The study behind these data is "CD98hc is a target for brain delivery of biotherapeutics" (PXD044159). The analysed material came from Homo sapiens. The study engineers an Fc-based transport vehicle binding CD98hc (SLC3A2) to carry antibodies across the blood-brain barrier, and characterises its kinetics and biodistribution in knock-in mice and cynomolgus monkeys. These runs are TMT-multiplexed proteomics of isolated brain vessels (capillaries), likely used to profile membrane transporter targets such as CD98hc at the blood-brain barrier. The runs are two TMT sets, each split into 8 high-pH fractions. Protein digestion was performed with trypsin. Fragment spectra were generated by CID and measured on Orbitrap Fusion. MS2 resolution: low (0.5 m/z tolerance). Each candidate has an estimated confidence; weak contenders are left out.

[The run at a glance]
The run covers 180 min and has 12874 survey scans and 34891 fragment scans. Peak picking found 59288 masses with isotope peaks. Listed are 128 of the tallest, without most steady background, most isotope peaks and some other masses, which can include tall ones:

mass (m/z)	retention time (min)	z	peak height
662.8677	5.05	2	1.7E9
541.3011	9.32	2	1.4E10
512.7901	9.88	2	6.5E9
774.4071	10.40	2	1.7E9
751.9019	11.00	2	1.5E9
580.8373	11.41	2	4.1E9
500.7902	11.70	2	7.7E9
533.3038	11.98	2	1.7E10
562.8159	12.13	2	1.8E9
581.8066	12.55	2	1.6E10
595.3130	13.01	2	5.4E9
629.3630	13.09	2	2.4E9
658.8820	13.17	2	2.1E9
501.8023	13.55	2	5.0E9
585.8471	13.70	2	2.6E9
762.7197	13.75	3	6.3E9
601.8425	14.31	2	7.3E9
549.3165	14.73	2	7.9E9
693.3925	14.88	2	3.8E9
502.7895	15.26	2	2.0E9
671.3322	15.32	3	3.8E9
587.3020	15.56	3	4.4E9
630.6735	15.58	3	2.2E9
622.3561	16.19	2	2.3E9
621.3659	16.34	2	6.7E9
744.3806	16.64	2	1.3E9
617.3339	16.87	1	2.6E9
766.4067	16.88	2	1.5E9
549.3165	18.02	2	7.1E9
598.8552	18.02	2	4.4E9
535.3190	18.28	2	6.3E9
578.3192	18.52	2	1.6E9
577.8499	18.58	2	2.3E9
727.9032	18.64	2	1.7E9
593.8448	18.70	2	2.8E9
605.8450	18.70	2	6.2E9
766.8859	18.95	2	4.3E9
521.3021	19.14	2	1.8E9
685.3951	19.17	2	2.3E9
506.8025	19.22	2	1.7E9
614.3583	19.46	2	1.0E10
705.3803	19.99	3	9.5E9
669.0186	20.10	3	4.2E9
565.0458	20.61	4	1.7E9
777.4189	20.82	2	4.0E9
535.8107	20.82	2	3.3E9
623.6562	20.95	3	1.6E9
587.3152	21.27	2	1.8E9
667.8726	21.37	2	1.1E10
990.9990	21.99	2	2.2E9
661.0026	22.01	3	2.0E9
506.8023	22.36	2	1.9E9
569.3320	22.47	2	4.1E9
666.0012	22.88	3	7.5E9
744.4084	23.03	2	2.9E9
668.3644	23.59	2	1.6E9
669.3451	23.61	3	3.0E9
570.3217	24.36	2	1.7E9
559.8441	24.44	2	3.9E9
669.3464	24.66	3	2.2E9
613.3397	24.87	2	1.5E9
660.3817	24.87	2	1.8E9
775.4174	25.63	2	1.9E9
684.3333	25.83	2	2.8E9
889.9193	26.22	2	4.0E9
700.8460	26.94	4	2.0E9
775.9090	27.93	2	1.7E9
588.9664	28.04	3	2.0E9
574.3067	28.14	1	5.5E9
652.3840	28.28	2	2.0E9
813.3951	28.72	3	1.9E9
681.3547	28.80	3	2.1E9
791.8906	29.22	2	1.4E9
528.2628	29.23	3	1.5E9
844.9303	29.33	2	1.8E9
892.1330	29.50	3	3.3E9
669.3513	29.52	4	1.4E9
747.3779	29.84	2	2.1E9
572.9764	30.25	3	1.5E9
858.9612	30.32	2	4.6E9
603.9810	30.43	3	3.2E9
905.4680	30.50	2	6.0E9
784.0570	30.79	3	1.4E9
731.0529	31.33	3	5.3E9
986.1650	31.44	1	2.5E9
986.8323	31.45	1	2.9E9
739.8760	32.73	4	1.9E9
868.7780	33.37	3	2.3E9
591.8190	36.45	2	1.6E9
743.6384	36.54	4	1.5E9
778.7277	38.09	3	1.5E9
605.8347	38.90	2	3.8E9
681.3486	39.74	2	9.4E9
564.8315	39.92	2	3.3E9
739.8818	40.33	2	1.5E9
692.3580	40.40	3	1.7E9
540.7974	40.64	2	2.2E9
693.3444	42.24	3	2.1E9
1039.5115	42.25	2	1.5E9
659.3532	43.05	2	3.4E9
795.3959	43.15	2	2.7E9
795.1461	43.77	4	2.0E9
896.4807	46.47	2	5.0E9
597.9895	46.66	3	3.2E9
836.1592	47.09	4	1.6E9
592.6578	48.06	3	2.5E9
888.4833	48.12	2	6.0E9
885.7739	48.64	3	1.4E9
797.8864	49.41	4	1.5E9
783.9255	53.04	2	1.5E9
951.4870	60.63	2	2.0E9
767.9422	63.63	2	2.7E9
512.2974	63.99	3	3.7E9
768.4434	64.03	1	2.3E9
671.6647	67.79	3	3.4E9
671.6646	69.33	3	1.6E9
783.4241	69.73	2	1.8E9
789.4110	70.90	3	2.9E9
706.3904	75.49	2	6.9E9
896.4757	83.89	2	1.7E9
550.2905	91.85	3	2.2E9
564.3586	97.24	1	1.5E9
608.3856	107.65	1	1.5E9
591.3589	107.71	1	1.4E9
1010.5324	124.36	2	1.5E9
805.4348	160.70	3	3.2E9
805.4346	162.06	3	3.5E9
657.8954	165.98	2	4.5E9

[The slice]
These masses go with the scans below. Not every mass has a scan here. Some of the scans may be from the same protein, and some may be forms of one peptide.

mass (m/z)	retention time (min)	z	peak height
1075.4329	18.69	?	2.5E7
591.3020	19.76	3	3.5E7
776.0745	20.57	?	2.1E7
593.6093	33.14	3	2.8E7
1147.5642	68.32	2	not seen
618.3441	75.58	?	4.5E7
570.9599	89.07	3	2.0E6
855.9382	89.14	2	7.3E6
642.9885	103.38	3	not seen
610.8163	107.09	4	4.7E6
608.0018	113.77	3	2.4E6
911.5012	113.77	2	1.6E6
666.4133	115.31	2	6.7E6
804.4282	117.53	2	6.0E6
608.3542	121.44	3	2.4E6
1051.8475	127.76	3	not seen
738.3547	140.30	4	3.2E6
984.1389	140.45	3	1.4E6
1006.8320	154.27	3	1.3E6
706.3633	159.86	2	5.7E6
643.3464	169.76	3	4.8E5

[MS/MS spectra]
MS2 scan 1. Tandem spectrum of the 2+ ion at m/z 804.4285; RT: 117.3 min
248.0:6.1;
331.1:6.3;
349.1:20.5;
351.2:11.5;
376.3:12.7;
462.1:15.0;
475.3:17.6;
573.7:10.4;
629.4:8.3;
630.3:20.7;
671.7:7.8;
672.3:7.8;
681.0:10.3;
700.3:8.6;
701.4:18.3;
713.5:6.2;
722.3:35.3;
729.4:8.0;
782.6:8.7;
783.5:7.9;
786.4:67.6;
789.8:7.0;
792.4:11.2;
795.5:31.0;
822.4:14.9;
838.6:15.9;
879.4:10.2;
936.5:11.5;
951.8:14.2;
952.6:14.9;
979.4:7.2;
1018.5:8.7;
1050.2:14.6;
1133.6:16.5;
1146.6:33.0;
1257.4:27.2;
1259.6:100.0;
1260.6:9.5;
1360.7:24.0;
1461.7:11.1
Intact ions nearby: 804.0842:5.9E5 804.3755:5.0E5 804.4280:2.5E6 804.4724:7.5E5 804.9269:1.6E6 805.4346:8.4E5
Call: [TMT6plex]-GSYGDLGGPIITTQ (confidence 99%)
Assignments:
248.0:6.1 y2+;
331.1:6.3 y3-H2O+;
349.1:20.5 y3+;
351.2:11.5 unknown;
376.3:12.7 unknown;
462.1:15.0 y4+;
475.3:17.6 unknown;
573.7:10.4 unknown;
629.4:8.3 unknown;
630.3:20.7 unknown;
671.7:7.8 unknown;
672.3:7.8 y6+;
681.0:10.3 unknown;
700.3:8.6 unknown;
701.4:18.3 unknown;
713.5:6.2 unknown;
722.3:35.3 unknown;
729.4:8.0 y7+;
782.6:8.7 unknown;
783.5:7.9 unknown;
786.4:67.6 y8+;
789.8:7.0 unknown;
792.4:11.2 unknown;
795.5:31.0 parent-H2O++;
822.4:14.9 b6+;
838.6:15.9 unknown;
879.4:10.2 b7+;
936.5:11.5 b8+;
951.8:14.2 unknown;
952.6:14.9 unknown;
979.4:7.2 unknown;
1018.5:8.7 unknown;
1050.2:14.6 unknown;
1133.6:16.5 unknown;
1146.6:33.0 b10+;
1257.4:27.2 unknown;
1259.6:100.0 b11+;
1260.6:9.5 b11+ iso1;
1360.7:24.0 b12+;
1461.7:11.1 b13+

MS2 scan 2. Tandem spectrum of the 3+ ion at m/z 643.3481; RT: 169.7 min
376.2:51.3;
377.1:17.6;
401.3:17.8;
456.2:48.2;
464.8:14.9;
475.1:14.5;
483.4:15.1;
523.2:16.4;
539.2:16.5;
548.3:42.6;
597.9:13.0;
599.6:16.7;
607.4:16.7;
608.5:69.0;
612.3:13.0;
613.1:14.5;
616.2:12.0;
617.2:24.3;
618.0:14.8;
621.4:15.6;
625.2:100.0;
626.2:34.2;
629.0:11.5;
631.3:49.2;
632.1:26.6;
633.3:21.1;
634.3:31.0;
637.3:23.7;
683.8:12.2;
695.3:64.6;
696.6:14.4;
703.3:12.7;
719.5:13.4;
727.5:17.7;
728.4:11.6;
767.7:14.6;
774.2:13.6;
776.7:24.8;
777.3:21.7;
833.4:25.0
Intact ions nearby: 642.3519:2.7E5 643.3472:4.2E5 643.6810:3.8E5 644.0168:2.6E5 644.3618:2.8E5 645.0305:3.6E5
Call: EGYVLTAVEGTIGDFK[TMT6plex] (confidence 99%)
Assignments:
376.2:51.3 y1+;
377.1:17.6 y1+ iso1;
401.3:17.8 unknown;
456.2:48.2 unknown;
464.8:14.9 unknown;
475.1:14.5 unknown;
483.4:15.1 unknown;
523.2:16.4 y2+;
539.2:16.5 unknown;
548.3:42.6 y8++;
597.9:13.0 y9++;
599.6:16.7 unknown;
607.4:16.7 unknown;
608.5:69.0 b12-H2O++;
612.3:13.0 unknown;
613.1:14.5 unknown;
616.2:12.0 unknown;
617.2:24.3 b12++;
618.0:14.8 unknown;
621.4:15.6 unknown;
625.2:100.0 unknown;
626.2:34.2 unknown;
629.0:11.5 unknown;
631.3:49.2 unknown;
632.1:26.6 unknown;
633.3:21.1 unknown;
634.3:31.0 unknown;
637.3:23.7 unknown;
683.8:12.2 y11++;
695.3:64.6 y4+;
696.6:14.4 unknown;
703.3:12.7 b14++;
719.5:13.4 unknown;
727.5:17.7 unknown;
728.4:11.6 unknown;
767.7:14.6 unknown;
774.2:13.6 unknown;
776.7:24.8 unknown;
777.3:21.7 unknown;
833.4:25.0 b8+

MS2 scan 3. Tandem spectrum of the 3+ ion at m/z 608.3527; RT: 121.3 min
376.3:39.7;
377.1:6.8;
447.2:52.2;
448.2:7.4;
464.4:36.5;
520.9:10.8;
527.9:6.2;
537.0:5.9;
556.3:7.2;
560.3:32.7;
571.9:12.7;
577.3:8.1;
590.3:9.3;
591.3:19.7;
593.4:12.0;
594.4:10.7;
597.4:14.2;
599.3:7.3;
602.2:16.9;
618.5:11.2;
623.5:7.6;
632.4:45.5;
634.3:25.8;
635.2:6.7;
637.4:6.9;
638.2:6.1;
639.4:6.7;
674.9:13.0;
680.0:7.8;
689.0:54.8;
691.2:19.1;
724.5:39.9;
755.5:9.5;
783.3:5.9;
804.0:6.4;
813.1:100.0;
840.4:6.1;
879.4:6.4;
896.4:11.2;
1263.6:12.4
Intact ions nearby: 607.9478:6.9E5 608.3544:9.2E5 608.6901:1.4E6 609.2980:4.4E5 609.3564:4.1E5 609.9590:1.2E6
Call: VVDELNLLHTELAK[TMT6plex] (confidence 99%)
Assignments:
376.3:39.7 y1+;
377.1:6.8 y1+ iso1;
447.2:52.2 y2+;
448.2:7.4 y2+ iso1;
464.4:36.5 y6++;
520.9:10.8 y7++;
527.9:6.2 unknown;
537.0:5.9 unknown;
556.3:7.2 b5+;
560.3:32.7 y3+;
571.9:12.7 unknown;
577.3:8.1 y8++;
590.3:9.3 unknown;
591.3:19.7 unknown;
593.4:12.0 unknown;
594.4:10.7 unknown;
597.4:14.2 unknown;
599.3:7.3 unknown;
602.2:16.9 parent-H2O+++;
618.5:11.2 unknown;
623.5:7.6 unknown;
632.4:45.5 b11++;
634.3:25.8 y9++;
635.2:6.7 unknown;
637.4:6.9 unknown;
638.2:6.1 unknown;
639.4:6.7 unknown;
674.9:13.0 unknown;
680.0:7.8 b12-H2O++;
689.0:54.8 b12++;
691.2:19.1 y10++;
724.5:39.9 b13++;
755.5:9.5 y11++;
783.3:5.9 b7+;
804.0:6.4 y12-H2O++;
813.1:100.0 y12++;
840.4:6.1 unknown;
879.4:6.4 b8-NH3+;
896.4:11.2 b8+;
1263.6:12.4 b11+

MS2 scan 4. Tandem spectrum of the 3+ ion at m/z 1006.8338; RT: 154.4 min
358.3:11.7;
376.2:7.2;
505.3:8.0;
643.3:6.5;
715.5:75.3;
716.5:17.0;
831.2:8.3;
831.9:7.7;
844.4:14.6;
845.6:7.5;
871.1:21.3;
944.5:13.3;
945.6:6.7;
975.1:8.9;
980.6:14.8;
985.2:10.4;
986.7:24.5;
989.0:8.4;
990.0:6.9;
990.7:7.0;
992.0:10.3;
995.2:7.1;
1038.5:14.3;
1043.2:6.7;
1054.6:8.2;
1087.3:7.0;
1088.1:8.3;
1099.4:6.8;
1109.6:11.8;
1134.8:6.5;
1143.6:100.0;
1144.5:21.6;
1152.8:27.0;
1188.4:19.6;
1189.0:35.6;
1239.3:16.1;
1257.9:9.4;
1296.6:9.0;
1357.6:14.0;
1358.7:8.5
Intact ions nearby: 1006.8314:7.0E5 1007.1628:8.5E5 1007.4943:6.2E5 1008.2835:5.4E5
Call: LTVIDTPGFGDQINNENC[Carbamidomethyl]WEPIEK[TMT6plex] (confidence 90%)
Assignments:
358.3:11.7 y4++ or y1-H2O+;
376.2:7.2 y1+;
505.3:8.0 y2+;
643.3:6.5 b6+;
715.5:75.3 y4+;
716.5:17.0 y4+ iso1;
831.2:8.3 unknown;
831.9:7.7 unknown;
844.4:14.6 y5+;
845.6:7.5 y5+ iso1;
871.1:21.3 unknown;
944.5:13.3 b9+;
945.6:6.7 b9+ iso1;
975.1:8.9 unknown;
980.6:14.8 unknown;
985.2:10.4 unknown;
986.7:24.5 unknown;
989.0:8.4 unknown;
990.0:6.9 unknown;
990.7:7.0 unknown;
992.0:10.3 unknown;
995.2:7.1 b18++;
1038.5:14.3 unknown;
1043.2:6.7 unknown;
1054.6:8.2 unknown;
1087.3:7.0 unknown;
1088.1:8.3 b19++;
1099.4:6.8 unknown;
1109.6:11.8 unknown;
1134.8:6.5 unknown;
1143.6:100.0 b20-H2O++;
1144.5:21.6 unknown;
1152.8:27.0 b20++;
1188.4:19.6 unknown;
1189.0:35.6 y18++;
1239.3:16.1 y19++;
1257.9:9.4 b22++;
1296.6:9.0 y20++;
1357.6:14.0 b13+;
1358.7:8.5 b13+ iso1

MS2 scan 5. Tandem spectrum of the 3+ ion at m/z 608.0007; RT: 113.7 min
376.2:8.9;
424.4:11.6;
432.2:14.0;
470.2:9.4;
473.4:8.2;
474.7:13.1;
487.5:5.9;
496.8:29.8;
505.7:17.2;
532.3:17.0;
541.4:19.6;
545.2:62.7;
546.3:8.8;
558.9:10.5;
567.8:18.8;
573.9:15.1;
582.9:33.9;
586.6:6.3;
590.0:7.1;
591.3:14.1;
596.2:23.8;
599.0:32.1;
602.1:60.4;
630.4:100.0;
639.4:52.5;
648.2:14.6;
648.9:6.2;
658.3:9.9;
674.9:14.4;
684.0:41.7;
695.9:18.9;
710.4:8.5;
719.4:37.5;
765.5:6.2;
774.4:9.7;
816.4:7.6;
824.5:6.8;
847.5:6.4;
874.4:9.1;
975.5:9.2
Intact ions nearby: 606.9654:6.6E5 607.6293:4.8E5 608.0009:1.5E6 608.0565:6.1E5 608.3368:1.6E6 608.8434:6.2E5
Call: [TMT6plex]-VLNQYTDTIIQER (confidence 99%)
Assignments:
376.2:8.9 unknown;
424.4:11.6 b2-H2O+ or b5++;
432.2:14.0 y3+;
470.2:9.4 unknown;
473.4:8.2 unknown;
474.7:13.1 b6++;
487.5:5.9 unknown;
496.8:29.8 unknown;
505.7:17.2 unknown;
532.3:17.0 b7++;
541.4:19.6 unknown;
545.2:62.7 y4+;
546.3:8.8 y4+ iso1;
558.9:10.5 unknown;
567.8:18.8 unknown;
573.9:15.1 b8-H2O++;
582.9:33.9 b8++;
586.6:6.3 unknown;
590.0:7.1 unknown;
591.3:14.1 unknown;
596.2:23.8 unknown;
599.0:32.1 unknown;
602.1:60.4 parent-H2O+++;
630.4:100.0 b9-H2O++;
639.4:52.5 b9++;
648.2:14.6 unknown;
648.9:6.2 unknown;
658.3:9.9 y5+;
674.9:14.4 unknown;
684.0:41.7 unknown;
695.9:18.9 b10++;
710.4:8.5 unknown;
719.4:37.5 unknown;
765.5:6.2 unknown;
774.4:9.7 unknown;
816.4:7.6 unknown;
824.5:6.8 b12++;
847.5:6.4 b5+;
874.4:9.1 y7+;
975.5:9.2 y8+

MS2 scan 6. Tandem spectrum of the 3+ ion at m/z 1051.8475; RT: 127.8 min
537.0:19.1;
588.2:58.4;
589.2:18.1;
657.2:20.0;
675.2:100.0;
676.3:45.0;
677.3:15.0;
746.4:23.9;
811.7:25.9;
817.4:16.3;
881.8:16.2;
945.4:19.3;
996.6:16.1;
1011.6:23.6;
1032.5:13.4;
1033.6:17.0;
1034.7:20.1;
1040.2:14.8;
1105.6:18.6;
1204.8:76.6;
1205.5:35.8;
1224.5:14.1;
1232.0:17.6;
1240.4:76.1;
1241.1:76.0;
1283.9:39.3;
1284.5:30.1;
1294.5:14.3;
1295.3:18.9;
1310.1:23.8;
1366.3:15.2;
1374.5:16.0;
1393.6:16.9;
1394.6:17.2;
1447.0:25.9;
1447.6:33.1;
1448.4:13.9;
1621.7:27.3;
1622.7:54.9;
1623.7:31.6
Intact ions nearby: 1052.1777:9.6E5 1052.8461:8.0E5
Call: [TMT6plex]-MSYEGPTAEVVEVSAGGDLSQAASPTGASR (confidence 90%)
Assignments:
537.0:19.1 unknown;
588.2:58.4 y6+;
589.2:18.1 y6+ iso1;
657.2:20.0 y7-H2O+;
675.2:100.0 y7+;
676.3:45.0 y7+ iso1;
677.3:15.0 unknown;
746.4:23.9 y8+;
811.7:25.9 unknown;
817.4:16.3 y9+;
881.8:16.2 b15-H2O++ or b15-NH3++;
945.4:19.3 y10+;
996.6:16.1 unknown;
1011.6:23.6 unknown;
1032.5:13.4 y11+;
1033.6:17.0 unknown;
1034.7:20.1 unknown;
1040.2:14.8 unknown;
1105.6:18.6 unknown;
1204.8:76.6 b22++;
1205.5:35.8 unknown;
1224.5:14.1 unknown;
1232.0:17.6 unknown;
1240.4:76.1 b23++;
1241.1:76.0 unknown;
1283.9:39.3 b24++;
1284.5:30.1 unknown;
1294.5:14.3 b10+;
1295.3:18.9 unknown;
1310.1:23.8 unknown;
1366.3:15.2 unknown;
1374.5:16.0 y15+;
1393.6:16.9 b11+;
1394.6:17.2 b11+ iso1;
1447.0:25.9 b28++;
1447.6:33.1 unknown;
1448.4:13.9 unknown;
1621.7:27.3 b13+;
1622.7:54.9 unknown;
1623.7:31.6 unknown

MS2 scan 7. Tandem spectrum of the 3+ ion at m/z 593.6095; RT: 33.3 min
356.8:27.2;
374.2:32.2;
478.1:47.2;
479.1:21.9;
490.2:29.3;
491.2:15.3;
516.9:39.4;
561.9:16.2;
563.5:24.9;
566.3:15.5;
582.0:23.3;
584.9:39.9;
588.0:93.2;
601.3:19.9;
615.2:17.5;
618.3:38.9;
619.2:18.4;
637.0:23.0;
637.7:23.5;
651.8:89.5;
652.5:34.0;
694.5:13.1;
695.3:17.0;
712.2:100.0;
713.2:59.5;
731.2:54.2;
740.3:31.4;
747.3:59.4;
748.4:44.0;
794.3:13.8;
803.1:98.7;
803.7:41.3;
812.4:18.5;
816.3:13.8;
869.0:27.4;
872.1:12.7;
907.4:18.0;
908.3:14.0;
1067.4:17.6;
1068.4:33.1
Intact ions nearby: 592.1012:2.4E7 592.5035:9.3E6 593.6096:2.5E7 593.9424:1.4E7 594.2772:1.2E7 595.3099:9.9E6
Call: [TMT6plex]-LFQEC[Carbamidomethyl]C[Carbamidomethyl]PHSTDR (confidence 99%)
Assignments:
356.8:27.2 y6++;
374.2:32.2 unknown;
478.1:47.2 y4+;
479.1:21.9 unknown;
490.2:29.3 b2+;
491.2:15.3 unknown;
516.9:39.4 y8++;
561.9:16.2 unknown;
563.5:24.9 unknown;
566.3:15.5 unknown;
582.0:23.3 unknown;
584.9:39.9 unknown;
588.0:93.2 unknown;
601.3:19.9 b3-NH3+;
615.2:17.5 y5+;
618.3:38.9 b3+;
619.2:18.4 b3+ iso1;
637.0:23.0 unknown;
637.7:23.5 unknown;
651.8:89.5 unknown;
652.5:34.0 unknown;
694.5:13.1 b9++;
695.3:17.0 unknown;
712.2:100.0 y6+;
713.2:59.5 y6+ iso1;
731.2:54.2 unknown;
740.3:31.4 unknown;
747.3:59.4 b4+;
748.4:44.0 unknown;
794.3:13.8 b11-NH3++ or b11-H2O++;
803.1:98.7 b11++;
803.7:41.3 unknown;
812.4:18.5 unknown;
816.3:13.8 unknown;
869.0:27.4 unknown;
872.1:12.7 y7+;
907.4:18.0 b5+;
908.3:14.0 unknown;
1067.4:17.6 b6+;
1068.4:33.1 unknown

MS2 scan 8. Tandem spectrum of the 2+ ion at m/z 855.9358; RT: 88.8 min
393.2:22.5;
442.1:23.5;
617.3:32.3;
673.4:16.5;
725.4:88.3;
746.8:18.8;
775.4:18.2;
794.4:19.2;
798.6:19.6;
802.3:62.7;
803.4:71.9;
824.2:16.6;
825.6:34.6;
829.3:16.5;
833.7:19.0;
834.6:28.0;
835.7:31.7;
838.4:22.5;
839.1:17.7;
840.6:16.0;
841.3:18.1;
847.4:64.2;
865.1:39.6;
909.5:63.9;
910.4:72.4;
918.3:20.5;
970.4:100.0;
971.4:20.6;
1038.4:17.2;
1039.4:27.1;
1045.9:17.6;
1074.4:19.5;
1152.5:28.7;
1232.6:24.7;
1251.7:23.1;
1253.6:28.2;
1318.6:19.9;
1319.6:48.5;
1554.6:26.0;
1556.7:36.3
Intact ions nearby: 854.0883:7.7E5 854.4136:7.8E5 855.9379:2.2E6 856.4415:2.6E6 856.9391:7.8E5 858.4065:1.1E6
Call: [TMT6plex]-YSWQDEIVQGTR (confidence 90%)
Assignments:
393.2:22.5 b1+;
442.1:23.5 unknown;
617.3:32.3 unknown;
673.4:16.5 y6+;
725.4:88.3 unknown;
746.8:18.8 unknown;
775.4:18.2 unknown;
794.4:19.2 b4+;
798.6:19.6 unknown;
802.3:62.7 y7+;
803.4:71.9 unknown;
824.2:16.6 unknown;
825.6:34.6 unknown;
829.3:16.5 unknown;
833.7:19.0 unknown;
834.6:28.0 unknown;
835.7:31.7 unknown;
838.4:22.5 unknown;
839.1:17.7 unknown;
840.6:16.0 unknown;
841.3:18.1 unknown;
847.4:64.2 unknown;
865.1:39.6 unknown;
909.5:63.9 b5+;
910.4:72.4 unknown;
918.3:20.5 unknown;
970.4:100.0 unknown;
971.4:20.6 unknown;
1038.4:17.2 b6+;
1039.4:27.1 unknown;
1045.9:17.6 unknown;
1074.4:19.5 unknown;
1152.5:28.7 unknown;
1232.6:24.7 b8-H2O+;
1251.7:23.1 unknown;
1253.6:28.2 unknown;
1318.6:19.9 y11+;
1319.6:48.5 unknown;
1554.6:26.0 unknown;
1556.7:36.3 unknown

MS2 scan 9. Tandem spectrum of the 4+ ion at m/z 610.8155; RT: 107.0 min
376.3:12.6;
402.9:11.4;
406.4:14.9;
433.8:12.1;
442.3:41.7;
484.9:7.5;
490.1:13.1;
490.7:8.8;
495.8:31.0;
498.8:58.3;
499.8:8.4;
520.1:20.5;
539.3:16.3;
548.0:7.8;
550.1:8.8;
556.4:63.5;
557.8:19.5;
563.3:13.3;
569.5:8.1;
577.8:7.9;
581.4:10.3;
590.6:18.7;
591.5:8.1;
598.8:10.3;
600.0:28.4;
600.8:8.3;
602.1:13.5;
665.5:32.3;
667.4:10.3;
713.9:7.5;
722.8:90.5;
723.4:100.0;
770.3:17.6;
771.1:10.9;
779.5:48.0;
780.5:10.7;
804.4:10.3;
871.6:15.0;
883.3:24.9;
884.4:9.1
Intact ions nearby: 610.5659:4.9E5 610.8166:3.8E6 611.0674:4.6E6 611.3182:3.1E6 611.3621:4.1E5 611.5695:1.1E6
Call: SHNNFVAILDLPEGEHQYK[TMT6plex] (confidence 99%)
Assignments:
376.3:12.6 y1+;
402.9:11.4 y4++;
406.4:14.9 unknown;
433.8:12.1 unknown;
442.3:41.7 b8++;
484.9:7.5 unknown;
490.1:13.1 unknown;
490.7:8.8 unknown;
495.8:31.0 y6++;
498.8:58.3 b9++;
499.8:8.4 unknown;
520.1:20.5 y11+++;
539.3:16.3 y2+;
548.0:7.8 unknown;
550.1:8.8 unknown;
556.4:63.5 b10++;
557.8:19.5 y12+++;
563.3:13.3 unknown;
569.5:8.1 unknown;
577.8:7.9 unknown;
581.4:10.3 y13+++;
590.6:18.7 unknown;
591.5:8.1 unknown;
598.8:10.3 unknown;
600.0:28.4 b5+;
600.8:8.3 b5+ iso1;
602.1:13.5 unknown;
665.5:32.3 y9++;
667.4:10.3 y3+;
713.9:7.5 y10-H2O++;
722.8:90.5 y10++;
723.4:100.0 unknown;
770.3:17.6 b7+;
771.1:10.9 b7+ iso1;
779.5:48.0 y11++;
780.5:10.7 unknown;
804.4:10.3 y4+;
871.6:15.0 y13++;
883.3:24.9 b8+;
884.4:9.1 b8+ iso1

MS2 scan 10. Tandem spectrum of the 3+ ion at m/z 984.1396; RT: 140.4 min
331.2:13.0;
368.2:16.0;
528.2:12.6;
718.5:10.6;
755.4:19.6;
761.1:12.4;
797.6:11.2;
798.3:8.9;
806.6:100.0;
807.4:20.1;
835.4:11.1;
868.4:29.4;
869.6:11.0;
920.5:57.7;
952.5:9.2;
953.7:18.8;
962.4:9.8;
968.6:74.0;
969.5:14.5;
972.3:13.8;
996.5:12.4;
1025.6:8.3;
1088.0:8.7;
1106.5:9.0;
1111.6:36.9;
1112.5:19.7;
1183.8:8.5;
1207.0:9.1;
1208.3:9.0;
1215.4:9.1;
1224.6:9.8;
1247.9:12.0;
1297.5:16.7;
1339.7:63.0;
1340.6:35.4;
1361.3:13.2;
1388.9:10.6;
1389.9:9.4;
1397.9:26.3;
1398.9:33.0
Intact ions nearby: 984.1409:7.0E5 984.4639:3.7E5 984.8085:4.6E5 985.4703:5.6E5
Call: [TMT6plex]-GAVAGGLIQDLDNC[Carbamidomethyl]SVMAVDC[Carbamidomethyl]EDRR (confidence 99%)
Assignments:
331.2:13.0 y2+;
368.2:16.0 y5++;
528.2:12.6 b4+;
718.5:10.6 b13-H2O++;
755.4:19.6 b7+;
761.1:12.4 unknown;
797.6:11.2 unknown;
798.3:8.9 unknown;
806.6:100.0 y13++;
807.4:20.1 unknown;
835.4:11.1 unknown;
868.4:29.4 b8+;
869.6:11.0 b8+ iso1;
920.5:57.7 y15++;
952.5:9.2 unknown;
953.7:18.8 unknown;
962.4:9.8 unknown;
968.6:74.0 unknown;
969.5:14.5 unknown;
972.3:13.8 unknown;
996.5:12.4 b9+;
1025.6:8.3 unknown;
1088.0:8.7 unknown;
1106.5:9.0 unknown;
1111.6:36.9 b10+;
1112.5:19.7 b10+ iso1;
1183.8:8.5 y20++;
1207.0:9.1 unknown;
1208.3:9.0 unknown;
1215.4:9.1 unknown;
1224.6:9.8 b11+;
1247.9:12.0 y22++;
1297.5:16.7 y23++;
1339.7:63.0 b12+;
1340.6:35.4 b12+ iso1;
1361.3:13.2 unknown;
1388.9:10.6 b24++;
1389.9:9.4 unknown;
1397.9:26.3 unknown;
1398.9:33.0 unknown

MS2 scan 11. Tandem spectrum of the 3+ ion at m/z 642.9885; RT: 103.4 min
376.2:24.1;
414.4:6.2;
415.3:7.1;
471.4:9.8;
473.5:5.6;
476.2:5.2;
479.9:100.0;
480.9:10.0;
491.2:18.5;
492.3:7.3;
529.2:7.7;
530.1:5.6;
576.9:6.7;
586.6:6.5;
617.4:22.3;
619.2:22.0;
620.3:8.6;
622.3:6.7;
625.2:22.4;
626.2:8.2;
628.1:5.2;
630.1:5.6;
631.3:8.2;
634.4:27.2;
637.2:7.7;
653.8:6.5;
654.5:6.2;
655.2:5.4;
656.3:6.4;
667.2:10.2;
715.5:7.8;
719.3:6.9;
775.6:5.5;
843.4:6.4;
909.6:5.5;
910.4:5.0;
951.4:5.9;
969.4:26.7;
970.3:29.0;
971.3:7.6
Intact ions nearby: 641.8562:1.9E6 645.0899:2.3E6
Call: FFQTAC[Carbamidomethyl]DVPELQDK[TMT6plex] (confidence 99%)
Assignments:
376.2:24.1 y1+;
414.4:6.2 unknown;
415.3:7.1 unknown;
471.4:9.8 unknown;
473.5:5.6 unknown;
476.2:5.2 unknown;
479.9:100.0 y6++;
480.9:10.0 unknown;
491.2:18.5 y2+;
492.3:7.3 y2+ iso1;
529.2:7.7 y7++;
530.1:5.6 unknown;
576.9:6.7 unknown;
586.6:6.5 unknown;
617.4:22.3 unknown;
619.2:22.0 y3+;
620.3:8.6 y3+ iso1;
622.3:6.7 unknown;
625.2:22.4 unknown;
626.2:8.2 unknown;
628.1:5.2 unknown;
630.1:5.6 unknown;
631.3:8.2 unknown;
634.4:27.2 unknown;
637.2:7.7 unknown;
653.8:6.5 unknown;
654.5:6.2 unknown;
655.2:5.4 unknown;
656.3:6.4 unknown;
667.2:10.2 y9++;
715.5:7.8 unknown;
719.3:6.9 unknown;
775.6:5.5 unknown;
843.4:6.4 y5-H2O+;
909.6:5.5 unknown;
910.4:5.0 unknown;
951.4:5.9 unknown;
969.4:26.7 b8+;
970.3:29.0 unknown;
971.3:7.6 unknown

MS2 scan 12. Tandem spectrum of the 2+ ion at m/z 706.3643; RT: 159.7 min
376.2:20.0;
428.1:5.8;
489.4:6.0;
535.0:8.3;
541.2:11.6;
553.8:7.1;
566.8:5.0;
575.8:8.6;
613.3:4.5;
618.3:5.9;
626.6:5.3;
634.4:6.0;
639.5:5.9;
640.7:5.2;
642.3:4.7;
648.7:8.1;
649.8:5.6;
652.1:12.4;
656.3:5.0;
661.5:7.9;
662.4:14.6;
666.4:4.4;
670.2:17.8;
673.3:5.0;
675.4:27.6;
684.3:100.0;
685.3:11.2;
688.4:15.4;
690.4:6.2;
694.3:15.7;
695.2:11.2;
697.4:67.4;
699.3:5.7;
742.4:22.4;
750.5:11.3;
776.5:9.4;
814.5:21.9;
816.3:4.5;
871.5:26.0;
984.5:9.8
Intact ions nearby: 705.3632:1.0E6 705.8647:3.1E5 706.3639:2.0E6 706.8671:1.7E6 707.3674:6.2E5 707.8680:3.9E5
Call: not identified

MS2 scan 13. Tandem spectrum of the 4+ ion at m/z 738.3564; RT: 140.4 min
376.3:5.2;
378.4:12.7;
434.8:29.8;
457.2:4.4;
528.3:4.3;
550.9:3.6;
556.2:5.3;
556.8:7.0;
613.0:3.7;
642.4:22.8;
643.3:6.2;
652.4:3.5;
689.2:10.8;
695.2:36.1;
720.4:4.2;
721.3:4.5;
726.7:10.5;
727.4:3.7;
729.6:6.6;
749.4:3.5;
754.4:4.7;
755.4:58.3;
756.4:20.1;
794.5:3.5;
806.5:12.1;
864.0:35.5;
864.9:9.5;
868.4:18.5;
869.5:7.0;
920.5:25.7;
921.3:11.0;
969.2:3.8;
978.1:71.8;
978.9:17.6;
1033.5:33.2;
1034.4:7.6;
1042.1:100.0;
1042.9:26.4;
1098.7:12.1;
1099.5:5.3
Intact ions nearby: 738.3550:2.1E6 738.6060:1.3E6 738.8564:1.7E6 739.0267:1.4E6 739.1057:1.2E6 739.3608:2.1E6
The same neutral mass as scan 10, at another charge and at about the same time. The peaks in common include that scan's b4+, b7+, b8+, y13++ and y15++.
Call: [TMT6plex]-GAVAGGLIQDLDNC[Carbamidomethyl]SVMAVDC[Carbamidomethyl]EDRR (confidence 90%)
Assignments:
376.3:5.2 unknown;
378.4:12.7 b7++;
434.8:29.8 b8++;
457.2:4.4 b3+;
528.3:4.3 b4+;
550.9:3.6 unknown;
556.2:5.3 unknown;
556.8:7.0 unknown;
613.0:3.7 unknown;
642.4:22.8 b6+;
643.3:6.2 b6+ iso1;
652.4:3.5 y16+++;
689.2:10.8 unknown;
695.2:36.1 y17+++;
720.4:4.2 unknown;
721.3:4.5 unknown;
726.7:10.5 unknown;
727.4:3.7 unknown;
729.6:6.6 unknown;
749.4:3.5 y12++;
754.4:4.7 unknown;
755.4:58.3 b7+;
756.4:20.1 b7+ iso1;
794.5:3.5 unknown;
806.5:12.1 y13++;
864.0:35.5 y14++;
864.9:9.5 unknown;
868.4:18.5 b8+;
869.5:7.0 b8+ iso1;
920.5:25.7 y15++;
921.3:11.0 unknown;
969.2:3.8 unknown;
978.1:71.8 y16++;
978.9:17.6 unknown;
1033.5:33.2 unknown;
1034.4:7.6 unknown;
1042.1:100.0 y17++;
1042.9:26.4 unknown;
1098.7:12.1 y18++;
1099.5:5.3 unknown

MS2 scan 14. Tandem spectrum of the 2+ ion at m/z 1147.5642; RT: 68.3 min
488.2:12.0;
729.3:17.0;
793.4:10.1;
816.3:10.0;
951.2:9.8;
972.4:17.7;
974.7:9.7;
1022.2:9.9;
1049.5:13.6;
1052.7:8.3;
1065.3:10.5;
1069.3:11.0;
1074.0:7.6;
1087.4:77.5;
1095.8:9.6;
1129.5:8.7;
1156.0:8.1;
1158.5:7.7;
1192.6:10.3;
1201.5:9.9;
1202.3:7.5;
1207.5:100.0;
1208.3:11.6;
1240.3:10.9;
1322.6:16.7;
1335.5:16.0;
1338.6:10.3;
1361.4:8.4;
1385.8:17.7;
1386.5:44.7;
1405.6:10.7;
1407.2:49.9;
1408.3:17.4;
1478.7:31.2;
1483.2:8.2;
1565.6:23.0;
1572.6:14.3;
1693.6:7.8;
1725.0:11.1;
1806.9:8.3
Call: [TMT6plex]-EELQSGVDAANSAAQQYQR (confidence 99%)
Assignments:
488.2:12.0 b2+;
729.3:17.0 b4+;
793.4:10.1 y6+;
816.3:10.0 b5+;
951.2:9.8 y8+;
972.4:17.7 b7+;
974.7:9.7 unknown;
1022.2:9.9 unknown;
1049.5:13.6 unknown;
1052.7:8.3 unknown;
1065.3:10.5 y9+;
1069.3:11.0 b8-H2O+;
1074.0:7.6 unknown;
1087.4:77.5 b8+;
1095.8:9.6 unknown;
1129.5:8.7 unknown;
1156.0:8.1 unknown;
1158.5:7.7 b9+;
1192.6:10.3 unknown;
1201.5:9.9 unknown;
1202.3:7.5 unknown;
1207.5:100.0 y11+;
1208.3:11.6 y11+ iso1;
1240.3:10.9 unknown;
1322.6:16.7 y12+;
1335.5:16.0 unknown;
1338.6:10.3 unknown;
1361.4:8.4 unknown;
1385.8:17.7 unknown;
1386.5:44.7 unknown;
1405.6:10.7 unknown;
1407.2:49.9 unknown;
1408.3:17.4 unknown;
1478.7:31.2 y14+;
1483.2:8.2 unknown;
1565.6:23.0 y15+;
1572.6:14.3 b14+;
1693.6:7.8 y16+;
1725.0:11.1 unknown;
1806.9:8.3 y17+

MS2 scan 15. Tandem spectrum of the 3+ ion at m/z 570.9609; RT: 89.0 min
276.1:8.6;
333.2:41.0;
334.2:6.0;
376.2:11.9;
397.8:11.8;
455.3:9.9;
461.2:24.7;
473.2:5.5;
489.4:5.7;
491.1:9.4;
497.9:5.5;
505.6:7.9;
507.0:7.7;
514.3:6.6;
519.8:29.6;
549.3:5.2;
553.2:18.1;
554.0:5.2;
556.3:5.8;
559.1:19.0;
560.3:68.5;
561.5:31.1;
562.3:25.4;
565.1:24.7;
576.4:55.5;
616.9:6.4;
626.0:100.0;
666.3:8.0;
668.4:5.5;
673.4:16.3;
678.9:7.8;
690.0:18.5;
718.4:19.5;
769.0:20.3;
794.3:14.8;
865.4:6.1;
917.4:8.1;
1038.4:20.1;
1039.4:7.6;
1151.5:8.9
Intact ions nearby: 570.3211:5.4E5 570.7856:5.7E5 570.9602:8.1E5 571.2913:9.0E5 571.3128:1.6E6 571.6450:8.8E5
Same neutral mass as scan 8, at another charge and at about the same time. The peaks in common include that scan's b4+, b6+ and y6+.
Call: [TMT6plex]-YSWQDEIVQGTR (confidence 99%)
Assignments:
276.1:8.6 y2+;
333.2:41.0 y3+;
334.2:6.0 unknown;
376.2:11.9 unknown;
397.8:11.8 b4++;
455.3:9.9 b5++;
461.2:24.7 y4+;
473.2:5.5 unknown;
489.4:5.7 unknown;
491.1:9.4 unknown;
497.9:5.5 unknown;
505.6:7.9 unknown;
507.0:7.7 unknown;
514.3:6.6 y9-H2O++;
519.8:29.6 b6++;
549.3:5.2 unknown;
553.2:18.1 unknown;
554.0:5.2 unknown;
556.3:5.8 unknown;
559.1:19.0 unknown;
560.3:68.5 y5+;
561.5:31.1 unknown;
562.3:25.4 unknown;
565.1:24.7 parent-H2O+++;
576.4:55.5 b7++;
616.9:6.4 unknown;
626.0:100.0 b8++;
666.3:8.0 b3+;
668.4:5.5 unknown;
673.4:16.3 y6+;
678.9:7.8 unknown;
690.0:18.5 b9++;
718.4:19.5 b10++;
769.0:20.3 b11++;
794.3:14.8 b4+;
865.4:6.1 unknown;
917.4:8.1 y8+;
1038.4:20.1 b6+;
1039.4:7.6 b6+ iso1;
1151.5:8.9 b7+

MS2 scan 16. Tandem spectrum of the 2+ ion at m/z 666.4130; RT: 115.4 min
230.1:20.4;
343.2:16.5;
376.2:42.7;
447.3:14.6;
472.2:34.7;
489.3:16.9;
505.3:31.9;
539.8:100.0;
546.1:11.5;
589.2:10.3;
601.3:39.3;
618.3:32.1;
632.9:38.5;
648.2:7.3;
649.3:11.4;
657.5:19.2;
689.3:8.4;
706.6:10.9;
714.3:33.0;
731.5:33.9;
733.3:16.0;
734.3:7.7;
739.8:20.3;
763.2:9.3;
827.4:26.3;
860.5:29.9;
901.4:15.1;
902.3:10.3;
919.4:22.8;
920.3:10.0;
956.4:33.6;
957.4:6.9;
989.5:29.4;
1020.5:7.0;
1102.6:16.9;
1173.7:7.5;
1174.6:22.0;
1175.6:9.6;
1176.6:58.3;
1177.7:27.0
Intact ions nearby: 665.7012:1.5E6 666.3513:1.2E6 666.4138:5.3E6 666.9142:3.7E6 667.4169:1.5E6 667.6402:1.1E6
Call: [TMT6plex]-LEEIIEK[TMT6plex] (confidence 75%) or [TMT6plex]-IEELIEK[TMT6plex] (confidence 10%) or [TMT6plex]-LEELLEK[TMT6plex] (confidence 10%)
The sequence fits with Ile and with Leu.
Assignments under the best match:
230.1:20.4 unknown;
343.2:16.5 b1+;
376.2:42.7 y1+;
447.3:14.6 unknown;
472.2:34.7 b2+;
489.3:16.9 unknown;
505.3:31.9 y2+;
539.8:100.0 unknown;
546.1:11.5 unknown;
589.2:10.3 unknown;
601.3:39.3 b3+;
618.3:32.1 y3+;
632.9:38.5 unknown;
648.2:7.3 unknown;
649.3:11.4 unknown;
657.5:19.2 parent-H2O++;
689.3:8.4 unknown;
706.6:10.9 unknown;
714.3:33.0 b4+;
731.5:33.9 y4+;
733.3:16.0 unknown;
734.3:7.7 unknown;
739.8:20.3 unknown;
763.2:9.3 unknown;
827.4:26.3 b5+;
860.5:29.9 y5+;
901.4:15.1 unknown;
902.3:10.3 unknown;
919.4:22.8 unknown;
920.3:10.0 unknown;
956.4:33.6 b6+;
957.4:6.9 b6+ iso1;
989.5:29.4 y6+;
1020.5:7.0 unknown;
1102.6:16.9 unknown;
1173.7:7.5 unknown;
1174.6:22.0 unknown;
1175.6:9.6 unknown;
1176.6:58.3 unknown;
1177.7:27.0 unknown

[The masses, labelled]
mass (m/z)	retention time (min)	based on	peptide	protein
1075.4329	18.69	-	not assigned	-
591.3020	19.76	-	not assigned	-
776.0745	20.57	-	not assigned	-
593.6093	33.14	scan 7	[TMT6plex]-LFQEC[Carbamidomethyl]C[Carbamidomethyl]PHSTDR	HNRNPK
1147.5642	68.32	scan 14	[TMT6plex]-EELQSGVDAANSAAQQYQR	IQGAP1
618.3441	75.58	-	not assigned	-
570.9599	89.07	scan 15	[TMT6plex]-YSWQDEIVQGTR	SYNM
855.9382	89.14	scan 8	[TMT6plex]-YSWQDEIVQGTR	SYNM
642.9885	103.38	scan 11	FFQTAC[Carbamidomethyl]DVPELQDK[TMT6plex]	IQGAP1
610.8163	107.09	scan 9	SHNNFVAILDLPEGEHQYK[TMT6plex]	PRKAB1
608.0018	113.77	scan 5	[TMT6plex]-VLNQYTDTIIQER	CYP4X1
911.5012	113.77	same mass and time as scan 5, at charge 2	[TMT6plex]-VLNQYTDTIIQER	CYP4X1
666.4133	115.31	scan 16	[TMT6plex]-LEEIIEK[TMT6plex] (I or L uncertain)	CYP4X1 (or a close relative)
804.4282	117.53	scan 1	[TMT6plex]-GSYGDLGGPIITTQ	HNRNPK
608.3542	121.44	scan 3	VVDELNLLHTELAK[TMT6plex]	APPL2
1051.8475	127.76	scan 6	[TMT6plex]-MSYEGPTAEVVEVSAGGDLSQAASPTGASR	SYNM
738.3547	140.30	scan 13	[TMT6plex]-GAVAGGLIQDLDNC[Carbamidomethyl]SVMAVDC[Carbamidomethyl]EDRR	APPL2
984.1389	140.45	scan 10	[TMT6plex]-GAVAGGLIQDLDNC[Carbamidomethyl]SVMAVDC[Carbamidomethyl]EDRR	APPL2
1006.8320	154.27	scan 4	LTVIDTPGFGDQINNENC[Carbamidomethyl]WEPIEK[TMT6plex]	SEPTIN3
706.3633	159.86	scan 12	not assigned	-
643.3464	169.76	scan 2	EGYVLTAVEGTIGDFK[TMT6plex]	NOMO1 (or a close relative)

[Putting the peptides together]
- Scans 1 and 7: 2 peptides of Heterogeneous nuclear ribonucleoprotein K (HNRNPK, P61978). These scans cover residues 180-191 and 378-391 of its 463 residues.
- Scans 3, 10 and 13: 2 peptides of DCC-interacting protein 13-beta (APPL2, Q8NEU8). These scans cover residues 92-105 and 315-339 of its 664 residues.
- Scans 5 and 16: 2 peptides of Cytochrome P450 4X1 (CYP4X1, Q8N118). These scans cover residues 69-75 and 253-265 of its 509 residues. 1 of the peptides could also come from a close relative.
- Scans 6, 8 and 15: 2 peptides of Synemin (SYNM, O15061). These scans cover residues 863-874 and 1140-1169 of its 1565 residues.
- Scans 11 and 14: 2 peptides of Ras GTPase-activating-like protein IQGAP1 (IQGAP1, P46940). These scans cover residues 369-387 and 1265-1278 of its 1657 residues.